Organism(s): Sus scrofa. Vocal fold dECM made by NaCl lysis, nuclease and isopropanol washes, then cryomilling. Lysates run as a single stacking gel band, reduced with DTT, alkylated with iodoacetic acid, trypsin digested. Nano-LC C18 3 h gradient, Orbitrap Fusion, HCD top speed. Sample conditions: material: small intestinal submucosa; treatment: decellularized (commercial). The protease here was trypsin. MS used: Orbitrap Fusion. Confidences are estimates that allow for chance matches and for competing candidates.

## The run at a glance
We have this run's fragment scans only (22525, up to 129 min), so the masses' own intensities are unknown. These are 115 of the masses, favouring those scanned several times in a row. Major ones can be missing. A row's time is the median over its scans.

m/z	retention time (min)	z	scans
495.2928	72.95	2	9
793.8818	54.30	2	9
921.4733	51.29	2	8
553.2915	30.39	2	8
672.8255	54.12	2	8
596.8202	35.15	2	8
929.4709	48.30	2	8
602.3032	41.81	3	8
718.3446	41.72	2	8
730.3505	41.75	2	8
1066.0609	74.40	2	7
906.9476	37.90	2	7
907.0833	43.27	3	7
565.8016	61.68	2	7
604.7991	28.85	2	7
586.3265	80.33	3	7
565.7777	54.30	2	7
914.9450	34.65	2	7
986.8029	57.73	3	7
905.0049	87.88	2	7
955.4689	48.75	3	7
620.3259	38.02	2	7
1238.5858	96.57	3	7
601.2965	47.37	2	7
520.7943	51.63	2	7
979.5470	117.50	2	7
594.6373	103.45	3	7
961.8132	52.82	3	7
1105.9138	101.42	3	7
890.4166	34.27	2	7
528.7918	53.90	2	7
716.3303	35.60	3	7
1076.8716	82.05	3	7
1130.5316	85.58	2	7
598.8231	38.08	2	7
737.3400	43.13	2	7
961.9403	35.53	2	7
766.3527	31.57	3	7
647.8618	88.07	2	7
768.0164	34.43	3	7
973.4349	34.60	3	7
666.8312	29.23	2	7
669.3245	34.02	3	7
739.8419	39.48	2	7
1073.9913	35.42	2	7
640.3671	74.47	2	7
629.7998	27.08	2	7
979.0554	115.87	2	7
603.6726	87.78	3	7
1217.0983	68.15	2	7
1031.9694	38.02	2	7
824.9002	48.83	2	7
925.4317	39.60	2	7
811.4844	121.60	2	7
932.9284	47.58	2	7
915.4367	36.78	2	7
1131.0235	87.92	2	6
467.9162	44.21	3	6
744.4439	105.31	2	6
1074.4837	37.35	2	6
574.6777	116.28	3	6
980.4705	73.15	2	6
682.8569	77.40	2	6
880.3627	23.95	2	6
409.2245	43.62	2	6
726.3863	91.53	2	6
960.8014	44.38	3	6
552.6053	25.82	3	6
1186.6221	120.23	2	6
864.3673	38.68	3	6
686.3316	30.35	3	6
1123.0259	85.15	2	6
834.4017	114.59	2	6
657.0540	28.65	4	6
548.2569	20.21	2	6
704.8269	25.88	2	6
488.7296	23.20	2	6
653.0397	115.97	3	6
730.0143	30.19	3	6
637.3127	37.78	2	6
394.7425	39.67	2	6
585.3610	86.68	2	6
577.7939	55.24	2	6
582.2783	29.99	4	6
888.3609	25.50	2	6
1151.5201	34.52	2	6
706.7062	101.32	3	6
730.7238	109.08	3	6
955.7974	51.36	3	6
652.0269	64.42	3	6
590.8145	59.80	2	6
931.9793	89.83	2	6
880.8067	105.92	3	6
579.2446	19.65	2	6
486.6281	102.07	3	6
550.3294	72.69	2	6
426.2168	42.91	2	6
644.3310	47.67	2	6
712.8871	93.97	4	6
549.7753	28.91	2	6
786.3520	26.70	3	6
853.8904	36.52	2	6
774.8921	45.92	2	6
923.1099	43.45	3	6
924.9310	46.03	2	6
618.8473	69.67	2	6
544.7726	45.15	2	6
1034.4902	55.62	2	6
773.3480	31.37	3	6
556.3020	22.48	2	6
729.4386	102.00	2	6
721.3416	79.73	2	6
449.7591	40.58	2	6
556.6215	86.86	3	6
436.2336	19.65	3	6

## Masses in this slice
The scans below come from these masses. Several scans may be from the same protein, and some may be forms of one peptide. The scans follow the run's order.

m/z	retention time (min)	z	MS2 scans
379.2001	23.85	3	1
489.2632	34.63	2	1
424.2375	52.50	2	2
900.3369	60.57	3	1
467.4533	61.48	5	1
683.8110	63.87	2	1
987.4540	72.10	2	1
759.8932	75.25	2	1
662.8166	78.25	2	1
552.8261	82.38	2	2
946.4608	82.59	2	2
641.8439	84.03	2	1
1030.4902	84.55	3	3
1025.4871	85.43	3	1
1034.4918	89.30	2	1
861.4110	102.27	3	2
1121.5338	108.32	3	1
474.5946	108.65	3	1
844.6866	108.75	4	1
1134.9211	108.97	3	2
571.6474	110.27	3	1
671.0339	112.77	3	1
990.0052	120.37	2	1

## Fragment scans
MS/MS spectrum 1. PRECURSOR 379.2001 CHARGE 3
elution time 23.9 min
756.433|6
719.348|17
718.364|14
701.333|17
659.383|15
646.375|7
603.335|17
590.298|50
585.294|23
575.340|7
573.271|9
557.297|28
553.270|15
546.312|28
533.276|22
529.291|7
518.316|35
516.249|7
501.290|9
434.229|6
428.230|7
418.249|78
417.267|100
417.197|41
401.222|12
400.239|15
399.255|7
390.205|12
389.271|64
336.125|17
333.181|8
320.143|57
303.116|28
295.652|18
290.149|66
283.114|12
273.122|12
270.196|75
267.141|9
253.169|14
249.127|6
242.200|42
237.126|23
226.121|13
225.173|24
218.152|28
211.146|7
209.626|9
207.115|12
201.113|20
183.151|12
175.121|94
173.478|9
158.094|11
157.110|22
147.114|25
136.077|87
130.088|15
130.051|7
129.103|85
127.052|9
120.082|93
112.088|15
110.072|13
Shortlist:
  RLFEGDKDR | 99%
Protein: Glucose-6-phosphate isomerase (GPI, P08059)
Identified fragments:
- 175.121: y1
- 290.149: y2
- 418.249: y3
- 209.626: y3²⁺
- 533.276: y4
- 267.141: y4²⁺
- 590.298: y5
- 295.652: y5²⁺
- 719.348: y6
- 270.196: b2
- 417.267: b3
- 546.312: b4
- 603.335: b5
- 718.364: b6
- 157.110: y1-H2O
- 158.094: y1-NH3
- 273.122: y2-NH3
- 401.222: y3-NH3
- 201.113: y3-NH3²⁺
- 516.249: y4-NH3
- 573.271: y5-NH3
- 253.169: b2-NH3
- 399.255: b3-H2O
- 400.239: b3-NH3
- 529.291: b4-NH3
- 701.333: b6-NH3
- 242.200: a2
- 389.271: a3
- 518.316: a4
- 575.340: a5
- 390.205: int. LFE
- 112.088: Imm-R-NH3
- 120.082: Imm-F

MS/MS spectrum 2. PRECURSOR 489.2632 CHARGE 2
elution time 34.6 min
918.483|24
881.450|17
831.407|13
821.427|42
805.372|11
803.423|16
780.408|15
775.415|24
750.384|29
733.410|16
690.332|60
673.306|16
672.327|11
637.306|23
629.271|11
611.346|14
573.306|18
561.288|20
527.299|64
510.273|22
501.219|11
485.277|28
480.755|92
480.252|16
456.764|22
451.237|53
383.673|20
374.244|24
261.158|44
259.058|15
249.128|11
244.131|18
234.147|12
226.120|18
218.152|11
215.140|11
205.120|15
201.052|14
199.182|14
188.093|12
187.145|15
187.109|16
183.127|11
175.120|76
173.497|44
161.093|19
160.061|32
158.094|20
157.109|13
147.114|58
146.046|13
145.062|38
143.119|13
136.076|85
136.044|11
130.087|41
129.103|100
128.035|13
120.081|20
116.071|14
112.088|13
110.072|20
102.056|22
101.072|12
Shortlist:
  RAIADM[+31.9898]LR | 90%
Protein: Talin-1 (A0A480KC92)
Identified fragments:
- 175.120: y1
- 451.237: y3
- 637.306: y5
- 750.384: y6
- 821.427: y7
- 527.299: b5
- 690.332: b6
- 803.423: b7
- 157.109: y1-H2O
- 158.094: y1-NH3
- 510.273: b5-NH3
- 672.327: b6-H2O
- 673.306: b6-NH3
- 775.415: a7
- 480.755: precursor-NH3²⁺
- 112.088: Imm-R-NH3

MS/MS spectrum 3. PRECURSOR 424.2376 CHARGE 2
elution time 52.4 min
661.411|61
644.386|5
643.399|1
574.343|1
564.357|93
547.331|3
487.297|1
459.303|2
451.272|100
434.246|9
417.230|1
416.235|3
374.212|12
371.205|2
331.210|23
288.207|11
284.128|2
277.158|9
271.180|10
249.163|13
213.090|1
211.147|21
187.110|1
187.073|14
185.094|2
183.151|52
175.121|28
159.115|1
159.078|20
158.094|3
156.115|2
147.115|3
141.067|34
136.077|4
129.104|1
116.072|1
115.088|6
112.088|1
Shortlist:
  ADPLYIR | 99%
Protein: Tryptase (MCT7, Q9N2D1)
Identified fragments:
- 175.121: y1
- 288.207: y2
- 451.272: y3
- 564.357: y4
- 661.411: y5
- 331.210: y5²⁺
- 187.073: b2
- 284.128: b3
- 158.094: y1-NH3
- 271.180: y2-NH3
- 434.246: y3-NH3
- 547.331: y4-NH3
- 644.386: y5-NH3
- 159.078: a2
- 183.151: int. PL-CO
- 185.094: int. DP-CO
- 211.147: int. PL
- 213.090: int. DP
- 249.163: int. LY-CO
- 277.158: int. LY
- 374.212: int. PLY
- 487.297: int. PLYI
- 112.088: Imm-R-NH3
- 136.077: Imm-Y

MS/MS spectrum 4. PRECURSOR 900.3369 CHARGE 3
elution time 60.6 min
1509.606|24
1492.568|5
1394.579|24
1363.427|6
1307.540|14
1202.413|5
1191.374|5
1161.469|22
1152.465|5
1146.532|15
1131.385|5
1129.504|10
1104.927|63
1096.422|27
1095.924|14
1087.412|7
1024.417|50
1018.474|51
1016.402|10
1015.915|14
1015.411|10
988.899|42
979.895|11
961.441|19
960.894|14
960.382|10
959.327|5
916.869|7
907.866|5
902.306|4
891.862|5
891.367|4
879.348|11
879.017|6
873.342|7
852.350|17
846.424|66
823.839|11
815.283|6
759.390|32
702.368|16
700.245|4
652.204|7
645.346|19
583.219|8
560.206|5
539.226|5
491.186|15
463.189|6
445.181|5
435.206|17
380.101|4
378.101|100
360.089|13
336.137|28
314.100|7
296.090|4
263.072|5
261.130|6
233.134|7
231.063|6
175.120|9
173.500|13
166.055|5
Shortlist:
  DDM[+15.9949]LC[+58.0055]AGSEGHDSC[+58.0055]QGDSGGPLVC[+58.0055]R | 99%
Protein: Tryptase (MCT7, Q9N2D1)
Identified fragments:
- 175.120: y1
- 336.137: y2
- 435.206: y3
- 645.346: y5
- 702.368: y6
- 759.390: y7
- 846.424: y8
- 1018.474: y10
- 1146.532: y11
- 1307.540: y12
- 1394.579: y13
- 1509.606: y14
- 823.839: y15²⁺
- 852.350: y16²⁺
- 916.869: y17²⁺
- 960.382: y18²⁺
- 988.899: y19²⁺
- 1024.417: y20²⁺
- 1104.927: y21²⁺
- 1161.469: y22²⁺
- 231.063: b2
- 378.101: b3
- 491.186: b4
- 652.204: b5
- 1129.504: y11-NH3
- 907.866: y17-H2O²⁺
- 979.895: y19-H2O²⁺
- 1015.411: y20-H2O²⁺
- 1095.924: y21-H2O²⁺
- 1096.422: y21-NH3²⁺
- 1152.465: y22-H2O²⁺
- 314.100: b3-CH4SO
- 360.089: b3-H2O
- 463.189: a4
- 879.017: precursor-CH4SO³⁺
- 233.134: int. M[+15.9949]L-CO
- 261.130: int. M[+15.9949]L
- 263.072: int. DM[+15.9949]
- 879.348: precursor-CH4SO³⁺ iso1
- 1015.915: y20-H2O²⁺ iso1

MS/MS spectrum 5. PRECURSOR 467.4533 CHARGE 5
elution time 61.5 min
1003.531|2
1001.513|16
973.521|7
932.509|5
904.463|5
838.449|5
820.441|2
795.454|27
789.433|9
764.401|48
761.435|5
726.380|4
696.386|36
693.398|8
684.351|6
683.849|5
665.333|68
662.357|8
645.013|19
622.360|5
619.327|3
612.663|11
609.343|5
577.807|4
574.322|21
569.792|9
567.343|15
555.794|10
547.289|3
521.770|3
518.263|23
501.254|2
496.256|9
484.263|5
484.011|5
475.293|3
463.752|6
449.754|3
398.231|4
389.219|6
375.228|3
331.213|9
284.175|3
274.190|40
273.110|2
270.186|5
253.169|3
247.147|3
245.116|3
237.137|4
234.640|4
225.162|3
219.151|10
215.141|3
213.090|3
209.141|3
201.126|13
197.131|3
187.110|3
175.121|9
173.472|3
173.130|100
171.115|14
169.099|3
Shortlist:
  TVSLPDLRPGTTYHVEVHGVR | 99%
Protein: Tenascin-X (A0A8D1Y3U0)
Identified fragments:
- 175.121: y1
- 274.190: y2
- 331.213: y3
- 234.640: y4²⁺
- 567.343: y5
- 284.175: y5²⁺
- 696.386: y6
- 795.454: y7
- 398.231: y7²⁺
- 932.509: y8
- 726.380: y13²⁺
- 574.322: y15³⁺
- 612.663: y16³⁺
- 645.013: y17³⁺
- 201.126: b2
- 173.130: a2
- 169.099: int. VS-H2O
- 187.110: int. VS
- 209.141: int. HV-CO
- 213.090: int. PD
- 237.137: int. HV
- 501.254: int. TYHV

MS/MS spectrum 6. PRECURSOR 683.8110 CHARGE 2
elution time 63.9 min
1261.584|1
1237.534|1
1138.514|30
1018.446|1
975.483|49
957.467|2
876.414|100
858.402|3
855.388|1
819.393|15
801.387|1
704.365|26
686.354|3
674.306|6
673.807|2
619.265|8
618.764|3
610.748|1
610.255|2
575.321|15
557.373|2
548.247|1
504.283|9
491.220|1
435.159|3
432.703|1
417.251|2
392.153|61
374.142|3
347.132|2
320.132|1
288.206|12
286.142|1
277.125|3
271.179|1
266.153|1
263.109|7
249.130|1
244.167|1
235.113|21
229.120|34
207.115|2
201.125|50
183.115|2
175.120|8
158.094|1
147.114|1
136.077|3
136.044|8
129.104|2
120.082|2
Shortlist:
  DLM[+31.9898]VGDEASELR | 90%
Protein: Actin-related protein 2 (ACTR2, A0A8D1SF70)
Identified fragments:
- 175.120: y1
- 288.206: y2
- 417.251: y3
- 504.283: y4
- 575.321: y5
- 704.365: y6
- 819.393: y7
- 876.414: y8
- 975.483: y9
- 1138.514: y10
- 229.120: b2
- 392.153: b3
- 491.220: b4
- 548.247: b5
- 158.094: y1-NH3
- 271.179: y2-NH3
- 686.354: y6-H2O
- 801.387: y7-H2O
- 858.402: y8-H2O
- 957.467: y9-H2O
- 374.142: b3-H2O
- 201.125: a2
- 235.113: int. M[+31.9898]V-CO
- 249.130: int. LM[+31.9898]-CO
- 263.109: int. M[+31.9898]V
- 277.125: int. LM[+31.9898]
- 320.132: int. M[+31.9898]VG
- 435.159: int. M[+31.9898]VGD

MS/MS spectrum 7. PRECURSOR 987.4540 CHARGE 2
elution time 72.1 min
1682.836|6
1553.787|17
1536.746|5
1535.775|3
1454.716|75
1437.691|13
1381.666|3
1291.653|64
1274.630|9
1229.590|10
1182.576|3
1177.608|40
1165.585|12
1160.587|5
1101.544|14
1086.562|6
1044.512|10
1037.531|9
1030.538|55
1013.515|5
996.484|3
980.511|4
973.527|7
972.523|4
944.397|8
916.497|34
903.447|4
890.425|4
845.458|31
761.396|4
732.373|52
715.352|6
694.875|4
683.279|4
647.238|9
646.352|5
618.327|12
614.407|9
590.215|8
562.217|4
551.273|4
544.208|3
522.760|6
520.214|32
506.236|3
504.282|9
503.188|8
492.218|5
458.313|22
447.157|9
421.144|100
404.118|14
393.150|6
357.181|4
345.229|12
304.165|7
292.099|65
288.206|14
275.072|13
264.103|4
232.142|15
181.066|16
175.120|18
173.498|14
Shortlist:
  M[+31.9898]QEVYNFNAINNSEIR | 85%
Protein: Leukotriene A(4) hydrolase (AmpT, E0D7H7)
Identified fragments:
- 175.120: y1
- 288.206: y2
- 504.282: y4
- 618.327: y5
- 732.373: y6
- 845.458: y7
- 916.497: y8
- 1030.538: y9
- 1177.608: y10
- 1291.653: y11
- 1454.716: y12
- 1553.787: y13
- 1682.836: y14
- 292.099: b2
- 421.144: b3
- 520.214: b4
- 683.279: b5
- 944.397: b7
- 1013.515: y9-NH3
- 1160.587: y10-NH3
- 1274.630: y11-NH3
- 1437.691: y12-NH3
- 1535.775: y13-H2O
- 275.072: b2-NH3
- 404.118: b3-NH3
- 503.188: b4-NH3
- 264.103: a2
- 393.150: a3
- 492.218: a4
- 357.181: int. QEV

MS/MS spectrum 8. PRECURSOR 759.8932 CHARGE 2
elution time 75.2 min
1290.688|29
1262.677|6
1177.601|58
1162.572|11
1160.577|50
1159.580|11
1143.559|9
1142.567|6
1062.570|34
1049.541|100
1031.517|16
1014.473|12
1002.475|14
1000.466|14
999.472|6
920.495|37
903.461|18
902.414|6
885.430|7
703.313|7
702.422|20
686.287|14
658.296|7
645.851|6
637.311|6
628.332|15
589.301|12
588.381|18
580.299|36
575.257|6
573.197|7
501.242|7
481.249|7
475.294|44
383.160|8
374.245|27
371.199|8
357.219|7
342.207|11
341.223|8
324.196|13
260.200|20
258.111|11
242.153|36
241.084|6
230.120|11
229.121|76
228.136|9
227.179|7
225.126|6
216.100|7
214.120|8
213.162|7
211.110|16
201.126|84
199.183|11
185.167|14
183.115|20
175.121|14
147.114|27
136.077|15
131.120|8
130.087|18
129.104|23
Shortlist:
  EVIQEW[+31.9898]NLTNIK | 90%
Protein: Talin-1 (A0A480KC92)
Identified fragments:
- 147.114: y1
- 260.200: y2
- 374.245: y3
- 475.294: y4
- 588.381: y5
- 702.422: y6
- 920.495: y7
- 1049.541: y8
- 1177.601: y9
- 589.301: y9²⁺
- 1290.688: y10
- 645.851: y10²⁺
- 229.121: b2
- 342.207: b3
- 129.104: y1-H2O
- 130.087: y1-NH3
- 357.219: y3-NH3
- 903.461: y7-NH3
- 1159.580: y9-H2O
- 1160.577: y9-NH3
- 580.299: y9-H2O²⁺
- 211.110: b2-H2O
- 324.196: b3-H2O
- 201.126: a2
- 185.167: int. VI-CO
- 213.162: int. VI
- 216.100: int. TN
- 228.136: int. NL
- 242.153: int. IQ
- 258.111: int. QE
- 341.223: int. VIQ
- 371.199: int. IQE
- 575.257: int. EW[+31.9898]NL

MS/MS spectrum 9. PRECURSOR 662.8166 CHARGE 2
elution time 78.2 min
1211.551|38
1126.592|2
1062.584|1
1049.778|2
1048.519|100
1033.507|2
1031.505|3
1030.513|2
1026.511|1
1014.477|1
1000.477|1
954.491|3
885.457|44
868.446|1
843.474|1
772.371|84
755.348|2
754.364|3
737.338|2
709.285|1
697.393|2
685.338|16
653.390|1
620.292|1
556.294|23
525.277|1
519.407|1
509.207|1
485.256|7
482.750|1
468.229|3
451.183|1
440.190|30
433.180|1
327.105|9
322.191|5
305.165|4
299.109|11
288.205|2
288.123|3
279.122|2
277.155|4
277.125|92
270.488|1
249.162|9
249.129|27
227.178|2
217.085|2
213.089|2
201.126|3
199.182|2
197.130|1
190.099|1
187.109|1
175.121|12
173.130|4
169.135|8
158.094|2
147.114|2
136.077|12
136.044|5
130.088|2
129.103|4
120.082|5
Shortlist:
  IM[+31.9898]YLSEAYFR | 90%
Protein: Sulfide:quinone oxidoreductase, mitochondrial (SQOR, F1SN58)
Identified fragments:
- 175.121: y1
- 322.191: y2
- 485.256: y3
- 556.294: y4
- 685.338: y5
- 772.371: y6
- 885.457: y7
- 1048.519: y8
- 1211.551: y9
- 277.125: b2
- 440.190: b3
- 158.094: y1-NH3
- 305.165: y2-NH3
- 468.229: y3-NH3
- 754.364: y6-H2O
- 755.348: y6-NH3
- 1030.513: y8-H2O
- 249.129: a2
- 173.130: int. LS-CO
- 201.126: int. LS
- 217.085: int. SE
- 288.123: int. SEA
- 299.109: int. M[+31.9898]Y-CO
- 327.105: int. M[+31.9898]Y
- 120.082: Imm-F
- 136.077: Imm-Y

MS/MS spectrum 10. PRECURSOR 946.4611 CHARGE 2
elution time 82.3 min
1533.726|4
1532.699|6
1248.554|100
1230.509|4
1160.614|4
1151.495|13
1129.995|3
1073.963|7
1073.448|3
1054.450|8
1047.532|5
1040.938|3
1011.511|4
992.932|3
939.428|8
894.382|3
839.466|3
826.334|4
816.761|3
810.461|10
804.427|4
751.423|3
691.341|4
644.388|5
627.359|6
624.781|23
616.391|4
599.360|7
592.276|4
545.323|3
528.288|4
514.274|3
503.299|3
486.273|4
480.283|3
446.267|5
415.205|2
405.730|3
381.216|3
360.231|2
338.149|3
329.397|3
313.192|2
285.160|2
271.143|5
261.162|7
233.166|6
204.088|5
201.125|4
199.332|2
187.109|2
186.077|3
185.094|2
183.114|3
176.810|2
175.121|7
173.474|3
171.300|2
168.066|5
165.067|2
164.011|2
Shortlist:
  LFVGNLPPDITEEEM[+31.9898]R | 90%
Protein: Non-POU domain-containing octamer-binding protein (A0A8D0YYW2)
Identified fragments:
- 175.121: y1
- 338.149: y2
- 826.334: y6
- 939.428: y7
- 1054.450: y8
- 1151.495: y9
- 1248.554: y10
- 624.781: y10²⁺
- 1532.699: y13
- 261.162: b2
- 360.231: b3
- 644.388: b6
- 514.274: b5-NH3
- 627.359: b6-NH3
- 233.166: a2
- 616.391: a6
- 271.143: int. VGN
- 285.160: int. GNL

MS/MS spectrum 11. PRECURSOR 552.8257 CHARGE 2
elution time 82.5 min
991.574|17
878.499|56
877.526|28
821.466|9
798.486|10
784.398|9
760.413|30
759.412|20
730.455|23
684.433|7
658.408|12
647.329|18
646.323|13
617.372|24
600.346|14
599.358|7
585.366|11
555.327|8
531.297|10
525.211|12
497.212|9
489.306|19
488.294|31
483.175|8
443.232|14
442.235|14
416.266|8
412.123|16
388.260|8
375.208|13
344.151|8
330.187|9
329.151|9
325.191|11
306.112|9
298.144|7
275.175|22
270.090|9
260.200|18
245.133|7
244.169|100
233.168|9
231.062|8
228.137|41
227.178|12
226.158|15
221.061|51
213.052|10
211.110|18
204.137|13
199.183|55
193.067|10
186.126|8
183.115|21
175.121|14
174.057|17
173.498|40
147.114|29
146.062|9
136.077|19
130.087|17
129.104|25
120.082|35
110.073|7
Shortlist:
  LNFLQTIAGK | 99%
Protein: Microsomal triglyceride transfer protein large subunit (MTTP, Q865F1)
Identified fragments:
- 147.114: y1
- 204.137: y2
- 275.175: y3
- 388.260: y4
- 489.306: y5
- 617.372: y6
- 730.455: y7
- 877.526: y8
- 991.574: y9
- 228.137: b2
- 375.208: b3
- 488.294: b4
- 129.104: y1-H2O
- 130.087: y1-NH3
- 186.126: y2-H2O
- 599.358: y6-H2O
- 600.346: y6-NH3
- 211.110: b2-NH3
- 120.082: Imm-F

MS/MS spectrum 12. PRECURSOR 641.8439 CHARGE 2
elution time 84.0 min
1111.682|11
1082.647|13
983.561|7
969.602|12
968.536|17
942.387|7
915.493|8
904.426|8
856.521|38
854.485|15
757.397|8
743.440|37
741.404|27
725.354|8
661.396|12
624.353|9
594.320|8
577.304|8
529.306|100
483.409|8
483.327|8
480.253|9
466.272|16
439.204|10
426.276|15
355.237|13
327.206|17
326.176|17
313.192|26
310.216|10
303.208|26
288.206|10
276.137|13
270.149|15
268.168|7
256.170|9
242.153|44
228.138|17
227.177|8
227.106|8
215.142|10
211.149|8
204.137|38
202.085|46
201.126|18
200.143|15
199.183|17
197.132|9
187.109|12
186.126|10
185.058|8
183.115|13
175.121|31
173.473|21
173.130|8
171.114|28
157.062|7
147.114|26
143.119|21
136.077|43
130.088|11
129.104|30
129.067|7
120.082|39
Shortlist:
  SNLNIFQYVGK | 99%
Protein: Microsomal triglyceride transfer protein large subunit (MTTP, Q865F1)
Identified fragments:
- 147.114: y1
- 204.137: y2
- 303.208: y3
- 466.272: y4
- 741.404: y6
- 854.485: y7
- 968.536: y8
- 202.085: b2
- 129.104: y1-H2O
- 130.088: y1-NH3
- 186.126: y2-H2O
- 187.109: y2-NH3
- 577.304: y5-NH3
- 185.058: b2-NH3
- 439.204: int. FQY
- 120.082: Imm-F
- 136.077: Imm-Y

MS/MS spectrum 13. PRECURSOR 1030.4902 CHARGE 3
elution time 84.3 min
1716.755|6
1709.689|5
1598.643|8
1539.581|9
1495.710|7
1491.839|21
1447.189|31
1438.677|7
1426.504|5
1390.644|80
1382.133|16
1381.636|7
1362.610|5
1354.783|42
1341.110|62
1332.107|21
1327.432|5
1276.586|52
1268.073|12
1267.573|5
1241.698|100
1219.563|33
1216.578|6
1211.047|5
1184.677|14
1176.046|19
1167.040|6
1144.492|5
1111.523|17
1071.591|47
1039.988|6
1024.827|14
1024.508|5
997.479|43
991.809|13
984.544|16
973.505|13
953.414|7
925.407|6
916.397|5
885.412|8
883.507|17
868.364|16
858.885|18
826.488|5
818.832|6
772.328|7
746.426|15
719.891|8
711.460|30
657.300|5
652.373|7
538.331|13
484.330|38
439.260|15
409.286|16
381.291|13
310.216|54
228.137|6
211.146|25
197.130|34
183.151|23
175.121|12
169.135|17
Shortlist:
  VPIVENSEC[+58.0055]DM[+31.9898]QYHLGLSTGDNIPIVR | 85%
Protein: Tryptase (MCT7, Q9N2D1)
Identified fragments:
- 175.121: y1
- 484.330: y4
- 711.460: y6
- 826.488: y7
- 883.507: y8
- 1071.591: y10
- 1184.677: y11
- 1241.698: y12
- 1354.783: y13
- 1491.839: y14
- 746.426: y14²⁺
- 973.505: y17²⁺
- 1111.523: y19²⁺
- 1176.046: y20²⁺
- 1219.563: y21²⁺
- 1276.586: y22²⁺
- 1341.110: y23²⁺
- 1390.644: y24²⁺
- 1447.189: y25²⁺
- 1495.710: y26²⁺
- 997.479: y26³⁺
- 197.130: b2
- 310.216: b3
- 409.286: b4
- 538.331: b5
- 652.373: b6
- 1144.492: b10
- 1598.643: b13
- 868.364: b14²⁺
- 953.414: b16²⁺
- 1167.040: y20-H2O²⁺
- 1211.047: y21-NH3²⁺
- 1267.573: y22-H2O²⁺
- 1268.073: y22-NH3²⁺
- 1332.107: y23-H2O²⁺
- 1381.636: y24-H2O²⁺
- 1382.133: y24-NH3²⁺
- 1438.677: y25-NH3²⁺
- 916.397: b15-NH3²⁺
- 169.135: a2
- 381.291: a4
- 1024.827: precursor-NH3³⁺
- 183.151: int. PI-CO
- 211.146: int. PI
- 228.137: int. NI
- 439.260: int. PIVE

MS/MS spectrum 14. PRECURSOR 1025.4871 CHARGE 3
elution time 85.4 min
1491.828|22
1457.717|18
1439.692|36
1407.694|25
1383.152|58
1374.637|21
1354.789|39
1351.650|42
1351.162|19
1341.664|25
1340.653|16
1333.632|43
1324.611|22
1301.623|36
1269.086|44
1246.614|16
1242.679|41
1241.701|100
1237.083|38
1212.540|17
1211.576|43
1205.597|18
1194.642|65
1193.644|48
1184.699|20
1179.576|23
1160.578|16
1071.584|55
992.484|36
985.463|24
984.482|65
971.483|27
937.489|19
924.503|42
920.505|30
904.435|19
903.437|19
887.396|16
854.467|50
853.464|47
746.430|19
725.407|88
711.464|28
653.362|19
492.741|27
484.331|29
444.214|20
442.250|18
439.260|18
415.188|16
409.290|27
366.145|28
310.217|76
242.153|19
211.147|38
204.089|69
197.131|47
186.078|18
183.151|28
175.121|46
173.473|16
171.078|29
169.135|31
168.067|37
Relative to scan 13, this peptide measures about 15.01 Da lighter. Shared peaks include that scan's y4, y6, y10, y11, y12, y13, y14 and y14²⁺. Shifted by that mass, divided by the ion's charge: scan 13's y22²⁺ to 1269.086, y23²⁺ to 1333.632, y24²⁺ to 1383.152, y25²⁺ to 1439.692, y26³⁺ to 992.484.
Shortlist:
  VPIVEN[+0.9840]SEC[+58.0055]DM[+15.9949]QYHLGLSTGDNIPIVR | 90%
Protein: Tryptase (MCT7, Q9N2D1)
Identified fragments:
- 175.121: y1
- 484.331: y4
- 711.464: y6
- 442.250: y8²⁺
- 1071.584: y10
- 1184.699: y11
- 1241.701: y12
- 1354.789: y13
- 1491.828: y14
- 746.430: y14²⁺
- 1211.576: y21²⁺
- 1269.086: y22²⁺
- 1333.632: y23²⁺
- 1383.152: y24²⁺
- 1439.692: y25²⁺
- 992.484: y26³⁺
- 197.131: b2
- 310.217: b3
- 409.290: b4
- 653.362: b6
- 1179.576: y21-CH4SO²⁺
- 1237.083: y22-CH4SO²⁺
- 1324.611: y23-H2O²⁺
- 1374.637: y24-NH3²⁺
- 1407.694: y25-CH4SO²⁺
- 169.135: a2
- 439.260: int. PIVE

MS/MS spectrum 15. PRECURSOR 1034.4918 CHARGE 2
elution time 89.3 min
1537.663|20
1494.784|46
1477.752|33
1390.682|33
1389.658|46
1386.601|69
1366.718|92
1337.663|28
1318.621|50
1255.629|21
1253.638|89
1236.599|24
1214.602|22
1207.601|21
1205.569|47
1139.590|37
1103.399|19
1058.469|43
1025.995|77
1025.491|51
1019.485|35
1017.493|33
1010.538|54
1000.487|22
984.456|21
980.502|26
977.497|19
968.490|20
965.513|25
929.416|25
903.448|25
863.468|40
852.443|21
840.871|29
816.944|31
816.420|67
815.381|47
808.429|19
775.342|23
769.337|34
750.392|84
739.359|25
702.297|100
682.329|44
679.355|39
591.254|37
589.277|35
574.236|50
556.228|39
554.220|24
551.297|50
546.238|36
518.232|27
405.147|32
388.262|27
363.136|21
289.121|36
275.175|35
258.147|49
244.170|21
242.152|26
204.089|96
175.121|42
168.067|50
Shortlist:
  DFSSHQLNEFLAQM[+31.9898]LQK | 90%
Protein: Leukotriene A(4) hydrolase (AmpT, E0D7H7)
Identified fragments:
- 275.175: y2
- 388.262: y3
- 551.297: y4
- 679.355: y5
- 750.392: y6
- 863.468: y7
- 1010.538: y8
- 1139.590: y9
- 1253.638: y10
- 1366.718: y11
- 1494.784: y12
- 816.420: y13²⁺
- 903.448: y15²⁺
- 574.236: b5
- 702.297: b6
- 815.381: b7
- 929.416: b8
- 1058.469: b9
- 1318.621: b11
- 1389.658: b12
- 840.871: b14²⁺
- 258.147: y2-NH3
- 1236.599: y10-NH3
- 1477.752: y12-NH3
- 968.490: y16-NH3²⁺
- 556.228: b5-H2O
- 546.238: a5
- 1025.491: precursor-H2O²⁺
- 1025.995: precursor-NH3²⁺
- 242.152: int. QL
- 363.136: int. AQM[+31.9898]

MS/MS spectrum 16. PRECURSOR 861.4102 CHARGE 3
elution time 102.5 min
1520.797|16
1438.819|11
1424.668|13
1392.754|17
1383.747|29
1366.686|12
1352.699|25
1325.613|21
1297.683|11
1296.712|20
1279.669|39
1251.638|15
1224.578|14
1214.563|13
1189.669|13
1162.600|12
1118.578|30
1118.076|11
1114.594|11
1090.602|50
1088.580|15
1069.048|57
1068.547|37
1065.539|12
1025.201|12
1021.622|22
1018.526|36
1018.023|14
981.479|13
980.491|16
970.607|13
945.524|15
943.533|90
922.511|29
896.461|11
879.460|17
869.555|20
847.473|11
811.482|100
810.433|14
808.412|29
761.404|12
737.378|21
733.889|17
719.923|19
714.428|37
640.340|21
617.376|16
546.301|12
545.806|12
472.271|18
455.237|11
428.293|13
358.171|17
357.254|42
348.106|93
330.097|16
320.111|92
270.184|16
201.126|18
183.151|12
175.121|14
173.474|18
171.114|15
Shortlist:
  C[+58.0055]WVTGWGDVHSGW[+31.9898]PLPPPYPLK | 85%
Protein: Tryptase (MCT7, Q9N2D1)
Identified fragments:
- 357.254: y3
- 617.376: y5
- 714.428: y6
- 811.482: y7
- 1021.622: y9
- 1296.712: y11
- 1383.747: y12
- 1520.797: y13
- 810.433: y14²⁺
- 896.461: y16²⁺
- 1018.023: y18²⁺
- 1068.547: y19²⁺
- 1118.076: y20²⁺
- 348.106: b2
- 640.340: y11-NH3²⁺
- 980.491: y17-H2O²⁺
- 330.097: b2-H2O
- 320.111: a2
- 201.126: int. VT
- 455.237: int. PPPY
- 1069.048: y19²⁺ iso1

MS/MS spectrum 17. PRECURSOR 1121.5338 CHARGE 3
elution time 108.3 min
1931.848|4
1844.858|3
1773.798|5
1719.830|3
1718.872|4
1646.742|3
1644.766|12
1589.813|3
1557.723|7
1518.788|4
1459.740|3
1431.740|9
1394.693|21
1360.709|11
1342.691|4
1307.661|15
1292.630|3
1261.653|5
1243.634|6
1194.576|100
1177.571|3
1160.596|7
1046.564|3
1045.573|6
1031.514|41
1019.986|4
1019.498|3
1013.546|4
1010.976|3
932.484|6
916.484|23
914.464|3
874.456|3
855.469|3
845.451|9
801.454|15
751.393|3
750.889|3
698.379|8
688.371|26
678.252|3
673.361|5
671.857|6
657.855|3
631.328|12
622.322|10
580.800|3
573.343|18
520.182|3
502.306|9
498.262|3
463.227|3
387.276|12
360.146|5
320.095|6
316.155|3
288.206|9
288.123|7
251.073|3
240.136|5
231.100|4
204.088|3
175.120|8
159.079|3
Shortlist:
  TEEKPIFSLDTVASAESM[+31.9898]SIYDDIDADVLR | 90%
Protein: ATP synthase subunit gamma (ATP5F1C, A0A4X1T8N4)
Identified fragments:
- 175.120: y1
- 288.206: y2
- 387.276: y3
- 502.306: y4
- 573.343: y5
- 688.371: y6
- 801.454: y7
- 916.484: y8
- 1031.514: y9
- 1194.576: y10
- 1307.661: y11
- 1394.693: y12
- 1557.723: y13
- 1644.766: y14
- 1773.798: y15
- 1844.858: y16
- 231.100: b2
- 360.146: b3
- 698.379: b6
- 845.451: b7
- 932.484: b8
- 1045.573: b9
- 1160.596: b10
- 580.800: b10²⁺
- 1261.653: b11
- 631.328: b11²⁺
- 1360.709: b12
- 1431.740: b13
- 1518.788: b14
- 1589.813: b15
- 1718.872: b16
- 914.464: b8-H2O
- 1243.634: b11-H2O
- 622.322: b11-H2O²⁺
- 1342.691: b12-H2O
- 671.857: b12-H2O²⁺
- 750.889: b14-H2O²⁺
- 751.393: b14-NH3²⁺
- 1019.986: b19-NH3²⁺
- 159.079: int. AS
- 251.073: int. SM[+31.9898]
- 288.123: int. SAE
- 316.155: int. SLD
- 463.227: int. FSLD
- 673.361: int. PIFSLD

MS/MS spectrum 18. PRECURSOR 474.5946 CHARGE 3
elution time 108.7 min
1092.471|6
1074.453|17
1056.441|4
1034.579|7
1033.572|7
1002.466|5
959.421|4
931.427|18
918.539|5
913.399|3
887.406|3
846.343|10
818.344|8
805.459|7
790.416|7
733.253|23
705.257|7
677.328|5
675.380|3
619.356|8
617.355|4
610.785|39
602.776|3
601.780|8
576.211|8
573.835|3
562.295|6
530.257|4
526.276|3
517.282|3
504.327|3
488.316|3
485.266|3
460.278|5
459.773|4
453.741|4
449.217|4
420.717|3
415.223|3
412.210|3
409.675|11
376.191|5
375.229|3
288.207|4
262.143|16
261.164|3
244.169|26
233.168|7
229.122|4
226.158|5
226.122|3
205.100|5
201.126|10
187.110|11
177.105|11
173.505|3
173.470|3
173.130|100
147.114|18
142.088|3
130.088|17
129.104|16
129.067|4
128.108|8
Shortlist:
  AGFLDLK[+58.0055]DFLPK | 75%
Protein: Talin-1 (A0A480KC92), if the peptide is right
Identified fragments:
- 147.114: y1
- 244.169: y2
- 504.327: y4
- 619.356: y5
- 805.459: y6
- 918.539: y7
- 459.773: y7²⁺
- 1033.572: y8
- 517.282: y8²⁺
- 573.835: y9²⁺
- 129.067: b2
- 129.104: y1-H2O
- 130.088: y1-NH3
- 226.158: y2-H2O
- 1034.579: y8 iso1

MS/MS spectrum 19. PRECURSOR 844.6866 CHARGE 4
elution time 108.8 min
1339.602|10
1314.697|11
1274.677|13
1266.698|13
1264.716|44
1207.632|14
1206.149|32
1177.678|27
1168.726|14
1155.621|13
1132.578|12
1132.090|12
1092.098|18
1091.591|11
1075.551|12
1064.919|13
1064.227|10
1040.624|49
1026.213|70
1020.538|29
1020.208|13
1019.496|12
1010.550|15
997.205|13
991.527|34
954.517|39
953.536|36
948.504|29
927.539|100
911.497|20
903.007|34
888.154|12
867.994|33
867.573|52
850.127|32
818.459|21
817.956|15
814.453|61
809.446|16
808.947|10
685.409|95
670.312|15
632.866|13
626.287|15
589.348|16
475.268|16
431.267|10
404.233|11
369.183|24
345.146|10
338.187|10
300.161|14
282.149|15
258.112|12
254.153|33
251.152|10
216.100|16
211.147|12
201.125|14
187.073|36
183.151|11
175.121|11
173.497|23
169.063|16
Shortlist:
  EGISQEALHTQM[+31.9898]LTAVQEISHLIEPLASAAR | 90%
Protein: Talin-1 (A0A480KC92)
Identified fragments:
- 175.121: y1
- 404.233: y4
- 475.268: y5
- 685.409: y7
- 814.453: y8
- 927.539: y9
- 1040.624: y10
- 1177.678: y11
- 589.348: y11²⁺
- 1264.716: y12
- 632.866: y12²⁺
- 817.956: y15²⁺
- 903.007: y17²⁺
- 953.536: y18²⁺
- 1091.591: y20²⁺
- 1155.621: y21²⁺
- 1206.149: y22²⁺
- 1274.677: y23²⁺
- 850.127: y23³⁺
- 911.497: y25³⁺
- 954.517: y26³⁺
- 997.205: y27³⁺
- 1026.213: y28³⁺
- 187.073: b2
- 300.161: b3
- 991.527: b27³⁺
- 1020.538: b28³⁺
- 808.947: y15-H2O²⁺
- 809.446: y15-NH3²⁺
- 169.063: b2-H2O
- 282.149: b3-H2O
- 369.183: b4-H2O
- 626.287: b6-H2O
- 1339.602: b12-H2O
- 670.312: b12-H2O²⁺
- 183.151: int. PL-CO
- 201.125: int. IS
- 211.147: int. PL
- 216.100: int. SQ
- 251.152: int. LH
- 258.112: int. QE
- 338.187: int. ISH
- 345.146: int. SQE
- 818.459: y15²⁺ iso1
- 1092.098: y20²⁺ iso1

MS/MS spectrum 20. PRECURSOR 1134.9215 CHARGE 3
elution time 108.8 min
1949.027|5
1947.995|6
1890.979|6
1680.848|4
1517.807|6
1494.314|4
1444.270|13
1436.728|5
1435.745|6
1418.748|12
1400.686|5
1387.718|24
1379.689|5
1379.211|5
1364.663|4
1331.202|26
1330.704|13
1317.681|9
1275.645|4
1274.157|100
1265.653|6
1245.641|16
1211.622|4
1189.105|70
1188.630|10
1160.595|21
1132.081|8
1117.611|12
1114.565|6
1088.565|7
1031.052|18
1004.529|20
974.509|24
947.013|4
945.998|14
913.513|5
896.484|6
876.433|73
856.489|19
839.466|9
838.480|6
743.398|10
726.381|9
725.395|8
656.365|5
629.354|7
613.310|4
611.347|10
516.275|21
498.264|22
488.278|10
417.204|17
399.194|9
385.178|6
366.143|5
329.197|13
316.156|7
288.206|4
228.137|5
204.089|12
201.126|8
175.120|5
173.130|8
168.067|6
Shortlist:
  SITDVINIGIGGSDLGPLM[+31.9898]VTEALKPYSAEGPR | 90%
Protein: Glucose-6-phosphate isomerase (GPI, P08059)
Identified fragments:
- 175.120: y1
- 329.197: y3
- 876.433: y8
- 1004.529: y9
- 1117.611: y10
- 1317.681: y12
- 1418.748: y13
- 1517.807: y14
- 1680.848: y15
- 1890.979: y17
- 945.998: y17²⁺
- 1947.995: y18
- 974.509: y18²⁺
- 1031.052: y19²⁺
- 1088.565: y20²⁺
- 1132.081: y21²⁺
- 1160.595: y22²⁺
- 1189.105: y23²⁺
- 1245.641: y24²⁺
- 1274.157: y25²⁺
- 1330.704: y26²⁺
- 1387.718: y27²⁺
- 1444.270: y28²⁺
- 201.126: b2
- 417.204: b4
- 516.275: b5
- 629.354: b6
- 743.398: b7
- 856.489: b8
- 913.513: b9
- 1265.653: y25-NH3²⁺
- 1379.211: y27-NH3²⁺
- 1435.745: y28-NH3²⁺
- 399.194: b4-H2O
- 498.264: b5-H2O
- 611.347: b6-H2O
- 725.395: b7-H2O
- 726.381: b7-NH3
- 838.480: b8-H2O
- 839.466: b8-NH3
- 896.484: b9-NH3
- 173.130: a2
- 488.278: a5
- 228.137: int. IN
- 316.156: int. TDV
- 1331.202: y26²⁺ iso1

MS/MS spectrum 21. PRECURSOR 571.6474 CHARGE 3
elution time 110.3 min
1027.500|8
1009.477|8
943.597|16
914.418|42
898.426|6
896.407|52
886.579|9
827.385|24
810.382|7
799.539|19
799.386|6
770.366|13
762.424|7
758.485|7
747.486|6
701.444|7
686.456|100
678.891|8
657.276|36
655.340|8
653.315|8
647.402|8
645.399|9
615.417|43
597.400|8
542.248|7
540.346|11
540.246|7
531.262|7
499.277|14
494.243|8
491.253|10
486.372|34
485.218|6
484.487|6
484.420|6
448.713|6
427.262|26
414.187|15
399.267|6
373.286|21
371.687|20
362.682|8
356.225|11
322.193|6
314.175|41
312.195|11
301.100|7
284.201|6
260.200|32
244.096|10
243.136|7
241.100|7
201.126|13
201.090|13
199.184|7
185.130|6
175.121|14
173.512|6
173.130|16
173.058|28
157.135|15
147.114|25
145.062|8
Shortlist:
  DGALHM[+31.9898]IGSLAEILLK | 90%
Protein: Importin 7 (IPO7, A0A8D1K456)
Identified fragments:
- 147.114: y1
- 260.200: y2
- 373.286: y3
- 486.372: y4
- 615.417: y5
- 686.456: y6
- 799.539: y7
- 886.579: y8
- 943.597: y9
- 678.891: y12²⁺
- 173.058: b2
- 244.096: b3
- 494.243: b5
- 657.276: b6
- 770.366: b7
- 827.385: b8
- 914.418: b9
- 1027.500: b10
- 597.400: y5-H2O
- 896.407: b9-H2O
- 145.062: a2
- 799.386: a8
- 157.135: int. AL-CO
- 173.130: int. SL-CO
- 185.130: int. AL
- 201.090: int. AE
- 201.126: int. SL
- 243.136: int. EI
- 301.100: int. HM[+31.9898]
- 314.175: int. LAE
- 322.193: int. ALH
- 356.225: int. EIL
- 414.187: int. LHM[+31.9898]
- 427.262: int. LAEI

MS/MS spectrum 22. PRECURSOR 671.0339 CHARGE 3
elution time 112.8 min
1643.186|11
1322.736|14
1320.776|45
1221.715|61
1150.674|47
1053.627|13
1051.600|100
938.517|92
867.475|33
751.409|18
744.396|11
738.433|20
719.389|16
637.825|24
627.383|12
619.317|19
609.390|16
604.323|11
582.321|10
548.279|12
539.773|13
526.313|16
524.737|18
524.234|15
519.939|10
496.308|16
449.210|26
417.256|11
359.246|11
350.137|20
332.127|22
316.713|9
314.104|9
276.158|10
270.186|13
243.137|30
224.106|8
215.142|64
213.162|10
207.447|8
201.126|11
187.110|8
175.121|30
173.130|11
Shortlist:
  IEDSFVVAVLAEEIHALR | 99%
Protein: Microsomal triglyceride transfer protein large subunit (MTTP, Q865F1)
Identified fragments:
- 175.121: y1
- 359.246: y3
- 496.308: y4
- 609.390: y5
- 738.433: y6
- 867.475: y7
- 938.517: y8
- 1051.600: y9
- 526.313: y9²⁺
- 1150.674: y10
- 1221.715: y11
- 1320.776: y12
- 243.137: b2
- 215.142: a2
- 213.162: int. VL
- 270.186: int. VVA
- 332.127: int. DSF-H2O
- 350.137: int. DSF
- 417.256: int. FVVA
- 449.210: int. DSFV

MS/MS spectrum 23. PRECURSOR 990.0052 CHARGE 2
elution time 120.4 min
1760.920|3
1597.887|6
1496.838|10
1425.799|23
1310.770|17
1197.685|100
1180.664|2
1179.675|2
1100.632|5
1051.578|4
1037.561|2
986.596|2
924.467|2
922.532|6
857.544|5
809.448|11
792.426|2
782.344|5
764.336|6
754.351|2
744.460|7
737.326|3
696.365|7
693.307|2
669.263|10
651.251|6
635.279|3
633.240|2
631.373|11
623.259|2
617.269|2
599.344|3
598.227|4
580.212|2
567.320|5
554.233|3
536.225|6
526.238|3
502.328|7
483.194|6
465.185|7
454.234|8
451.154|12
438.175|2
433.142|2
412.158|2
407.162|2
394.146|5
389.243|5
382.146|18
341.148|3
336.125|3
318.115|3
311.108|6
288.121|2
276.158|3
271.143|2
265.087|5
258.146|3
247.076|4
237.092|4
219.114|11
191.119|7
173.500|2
Shortlist:
  AFM[+31.9898]TADLPNELIELLEK | 90%
Protein: Clathrin heavy chain (CLTC, A0A8D1AA85)
Identified fragments:
- 276.158: y2
- 389.243: y3
- 502.328: y4
- 631.373: y5
- 744.460: y6
- 857.544: y7
- 986.596: y8
- 1100.632: y9
- 1197.685: y10
- 599.344: y10²⁺
- 1310.770: y11
- 1425.799: y12
- 1496.838: y13
- 1597.887: y14
- 1760.920: y15
- 219.114: b2
- 382.146: b3
- 483.194: b4
- 554.233: b5
- 669.263: b6
- 782.344: b7
- 258.146: y2-H2O
- 1179.675: y10-H2O
- 1180.664: y10-NH3
- 465.185: b4-H2O
- 536.225: b5-H2O
- 651.251: b6-H2O
- 764.336: b7-H2O
- 191.119: a2
- 526.238: a5
- 754.351: a7
- 237.092: int. M[+31.9898]T-CO
- 247.076: int. M[+31.9898]T-H2O
- 265.087: int. M[+31.9898]T
- 288.121: int. TAD
- 311.108: int. FM[+31.9898]
- 318.115: int. M[+31.9898]TA-H2O
- 336.125: int. M[+31.9898]TA
- 341.148: int. PNE
- 394.146: int. FM[+31.9898]T-H2O
- 412.158: int. FM[+31.9898]T
- 451.154: int. M[+31.9898]TAD
- 454.234: int. LPNE
- 567.320: int. PNELI
- 696.365: int. PNELIE

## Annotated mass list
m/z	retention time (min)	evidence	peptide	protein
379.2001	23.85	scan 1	RLFEGDKDR	GPI
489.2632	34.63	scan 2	RAIADM[+31.9898]LR	Talin-1 (A0A480KC92)
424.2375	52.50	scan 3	ADPLYIR	MCT7
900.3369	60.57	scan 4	DDM[+15.9949]LC[+58.0055]AGSEGHDSC[+58.0055]QGDSGGPLVC[+58.0055]R	MCT7
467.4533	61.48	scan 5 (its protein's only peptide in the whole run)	TVSLPDLRPGTTYHVEVHGVR	Tenascin-X (A0A8D1Y3U0) (rests on one peptide)
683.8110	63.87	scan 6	DLM[+31.9898]VGDEASELR	ACTR2
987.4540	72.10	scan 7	M[+31.9898]QEVYNFNAINNSEIR	AmpT
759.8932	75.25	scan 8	EVIQEW[+31.9898]NLTNIK	Talin-1 (A0A480KC92)
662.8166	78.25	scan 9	IM[+31.9898]YLSEAYFR	SQOR
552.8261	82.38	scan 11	LNFLQTIAGK	MTTP
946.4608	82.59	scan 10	LFVGNLPPDITEEEM[+31.9898]R	Non-POU domain-containing octamer-binding protein (A0A8D0YYW2)
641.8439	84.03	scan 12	SNLNIFQYVGK	MTTP
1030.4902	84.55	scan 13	VPIVENSEC[+58.0055]DM[+31.9898]QYHLGLSTGDNIPIVR	MCT7
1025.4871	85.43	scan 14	VPIVEN[+0.9840]SEC[+58.0055]DM[+15.9949]QYHLGLSTGDNIPIVR	MCT7
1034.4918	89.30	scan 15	DFSSHQLNEFLAQM[+31.9898]LQK	AmpT
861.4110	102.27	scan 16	C[+58.0055]WVTGWGDVHSGW[+31.9898]PLPPPYPLK	MCT7
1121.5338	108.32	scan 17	TEEKPIFSLDTVASAESM[+31.9898]SIYDDIDADVLR	ATP5F1C
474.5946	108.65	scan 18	AGFLDLK[+58.0055]DFLPK (uncertain)	Talin-1 (A0A480KC92), if the peptide is right
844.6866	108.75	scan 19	EGISQEALHTQM[+31.9898]LTAVQEISHLIEPLASAAR	Talin-1 (A0A480KC92)
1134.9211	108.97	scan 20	SITDVINIGIGGSDLGPLM[+31.9898]VTEALKPYSAEGPR	GPI
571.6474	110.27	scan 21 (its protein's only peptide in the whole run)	DGALHM[+31.9898]IGSLAEILLK	IPO7 (rests on one peptide)
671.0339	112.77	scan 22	IEDSFVVAVLAEEIHALR	MTTP
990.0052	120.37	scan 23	AFM[+31.9898]TADLPNELIELLEK	CLTC

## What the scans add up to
- Scans 1 and 20: 2 peptides of Glucose-6-phosphate isomerase (GPI, P08059). These scans cover residues 28-36 and 148-180 of its 558 residues.
- Scans 2, 8 and 19: 3 peptides of Talin-1 (A0A480KC92). These scans cover residues 346-357, 1691-1721 and 2210-2217 of its 2541 residues. Scan 18 may belong here too.
- Scans 3, 4, 13, 14 and 16: 4 peptides of Tryptase (MCT7, Q9N2D1). These scans cover residues 81-87, 155-176 and 180-231 of its 275 residues.
- Scans 7 and 15: 2 peptides of Leukotriene A(4) hydrolase (AmpT, E0D7H7). These scans cover residues 494-510 and 521-536 of its 611 residues.
- Scans 11, 12 and 22: 3 peptides of Microsomal triglyceride transfer protein large subunit (MTTP, Q865F1). These scans cover residues 222-249 and 646-656 of its 894 residues.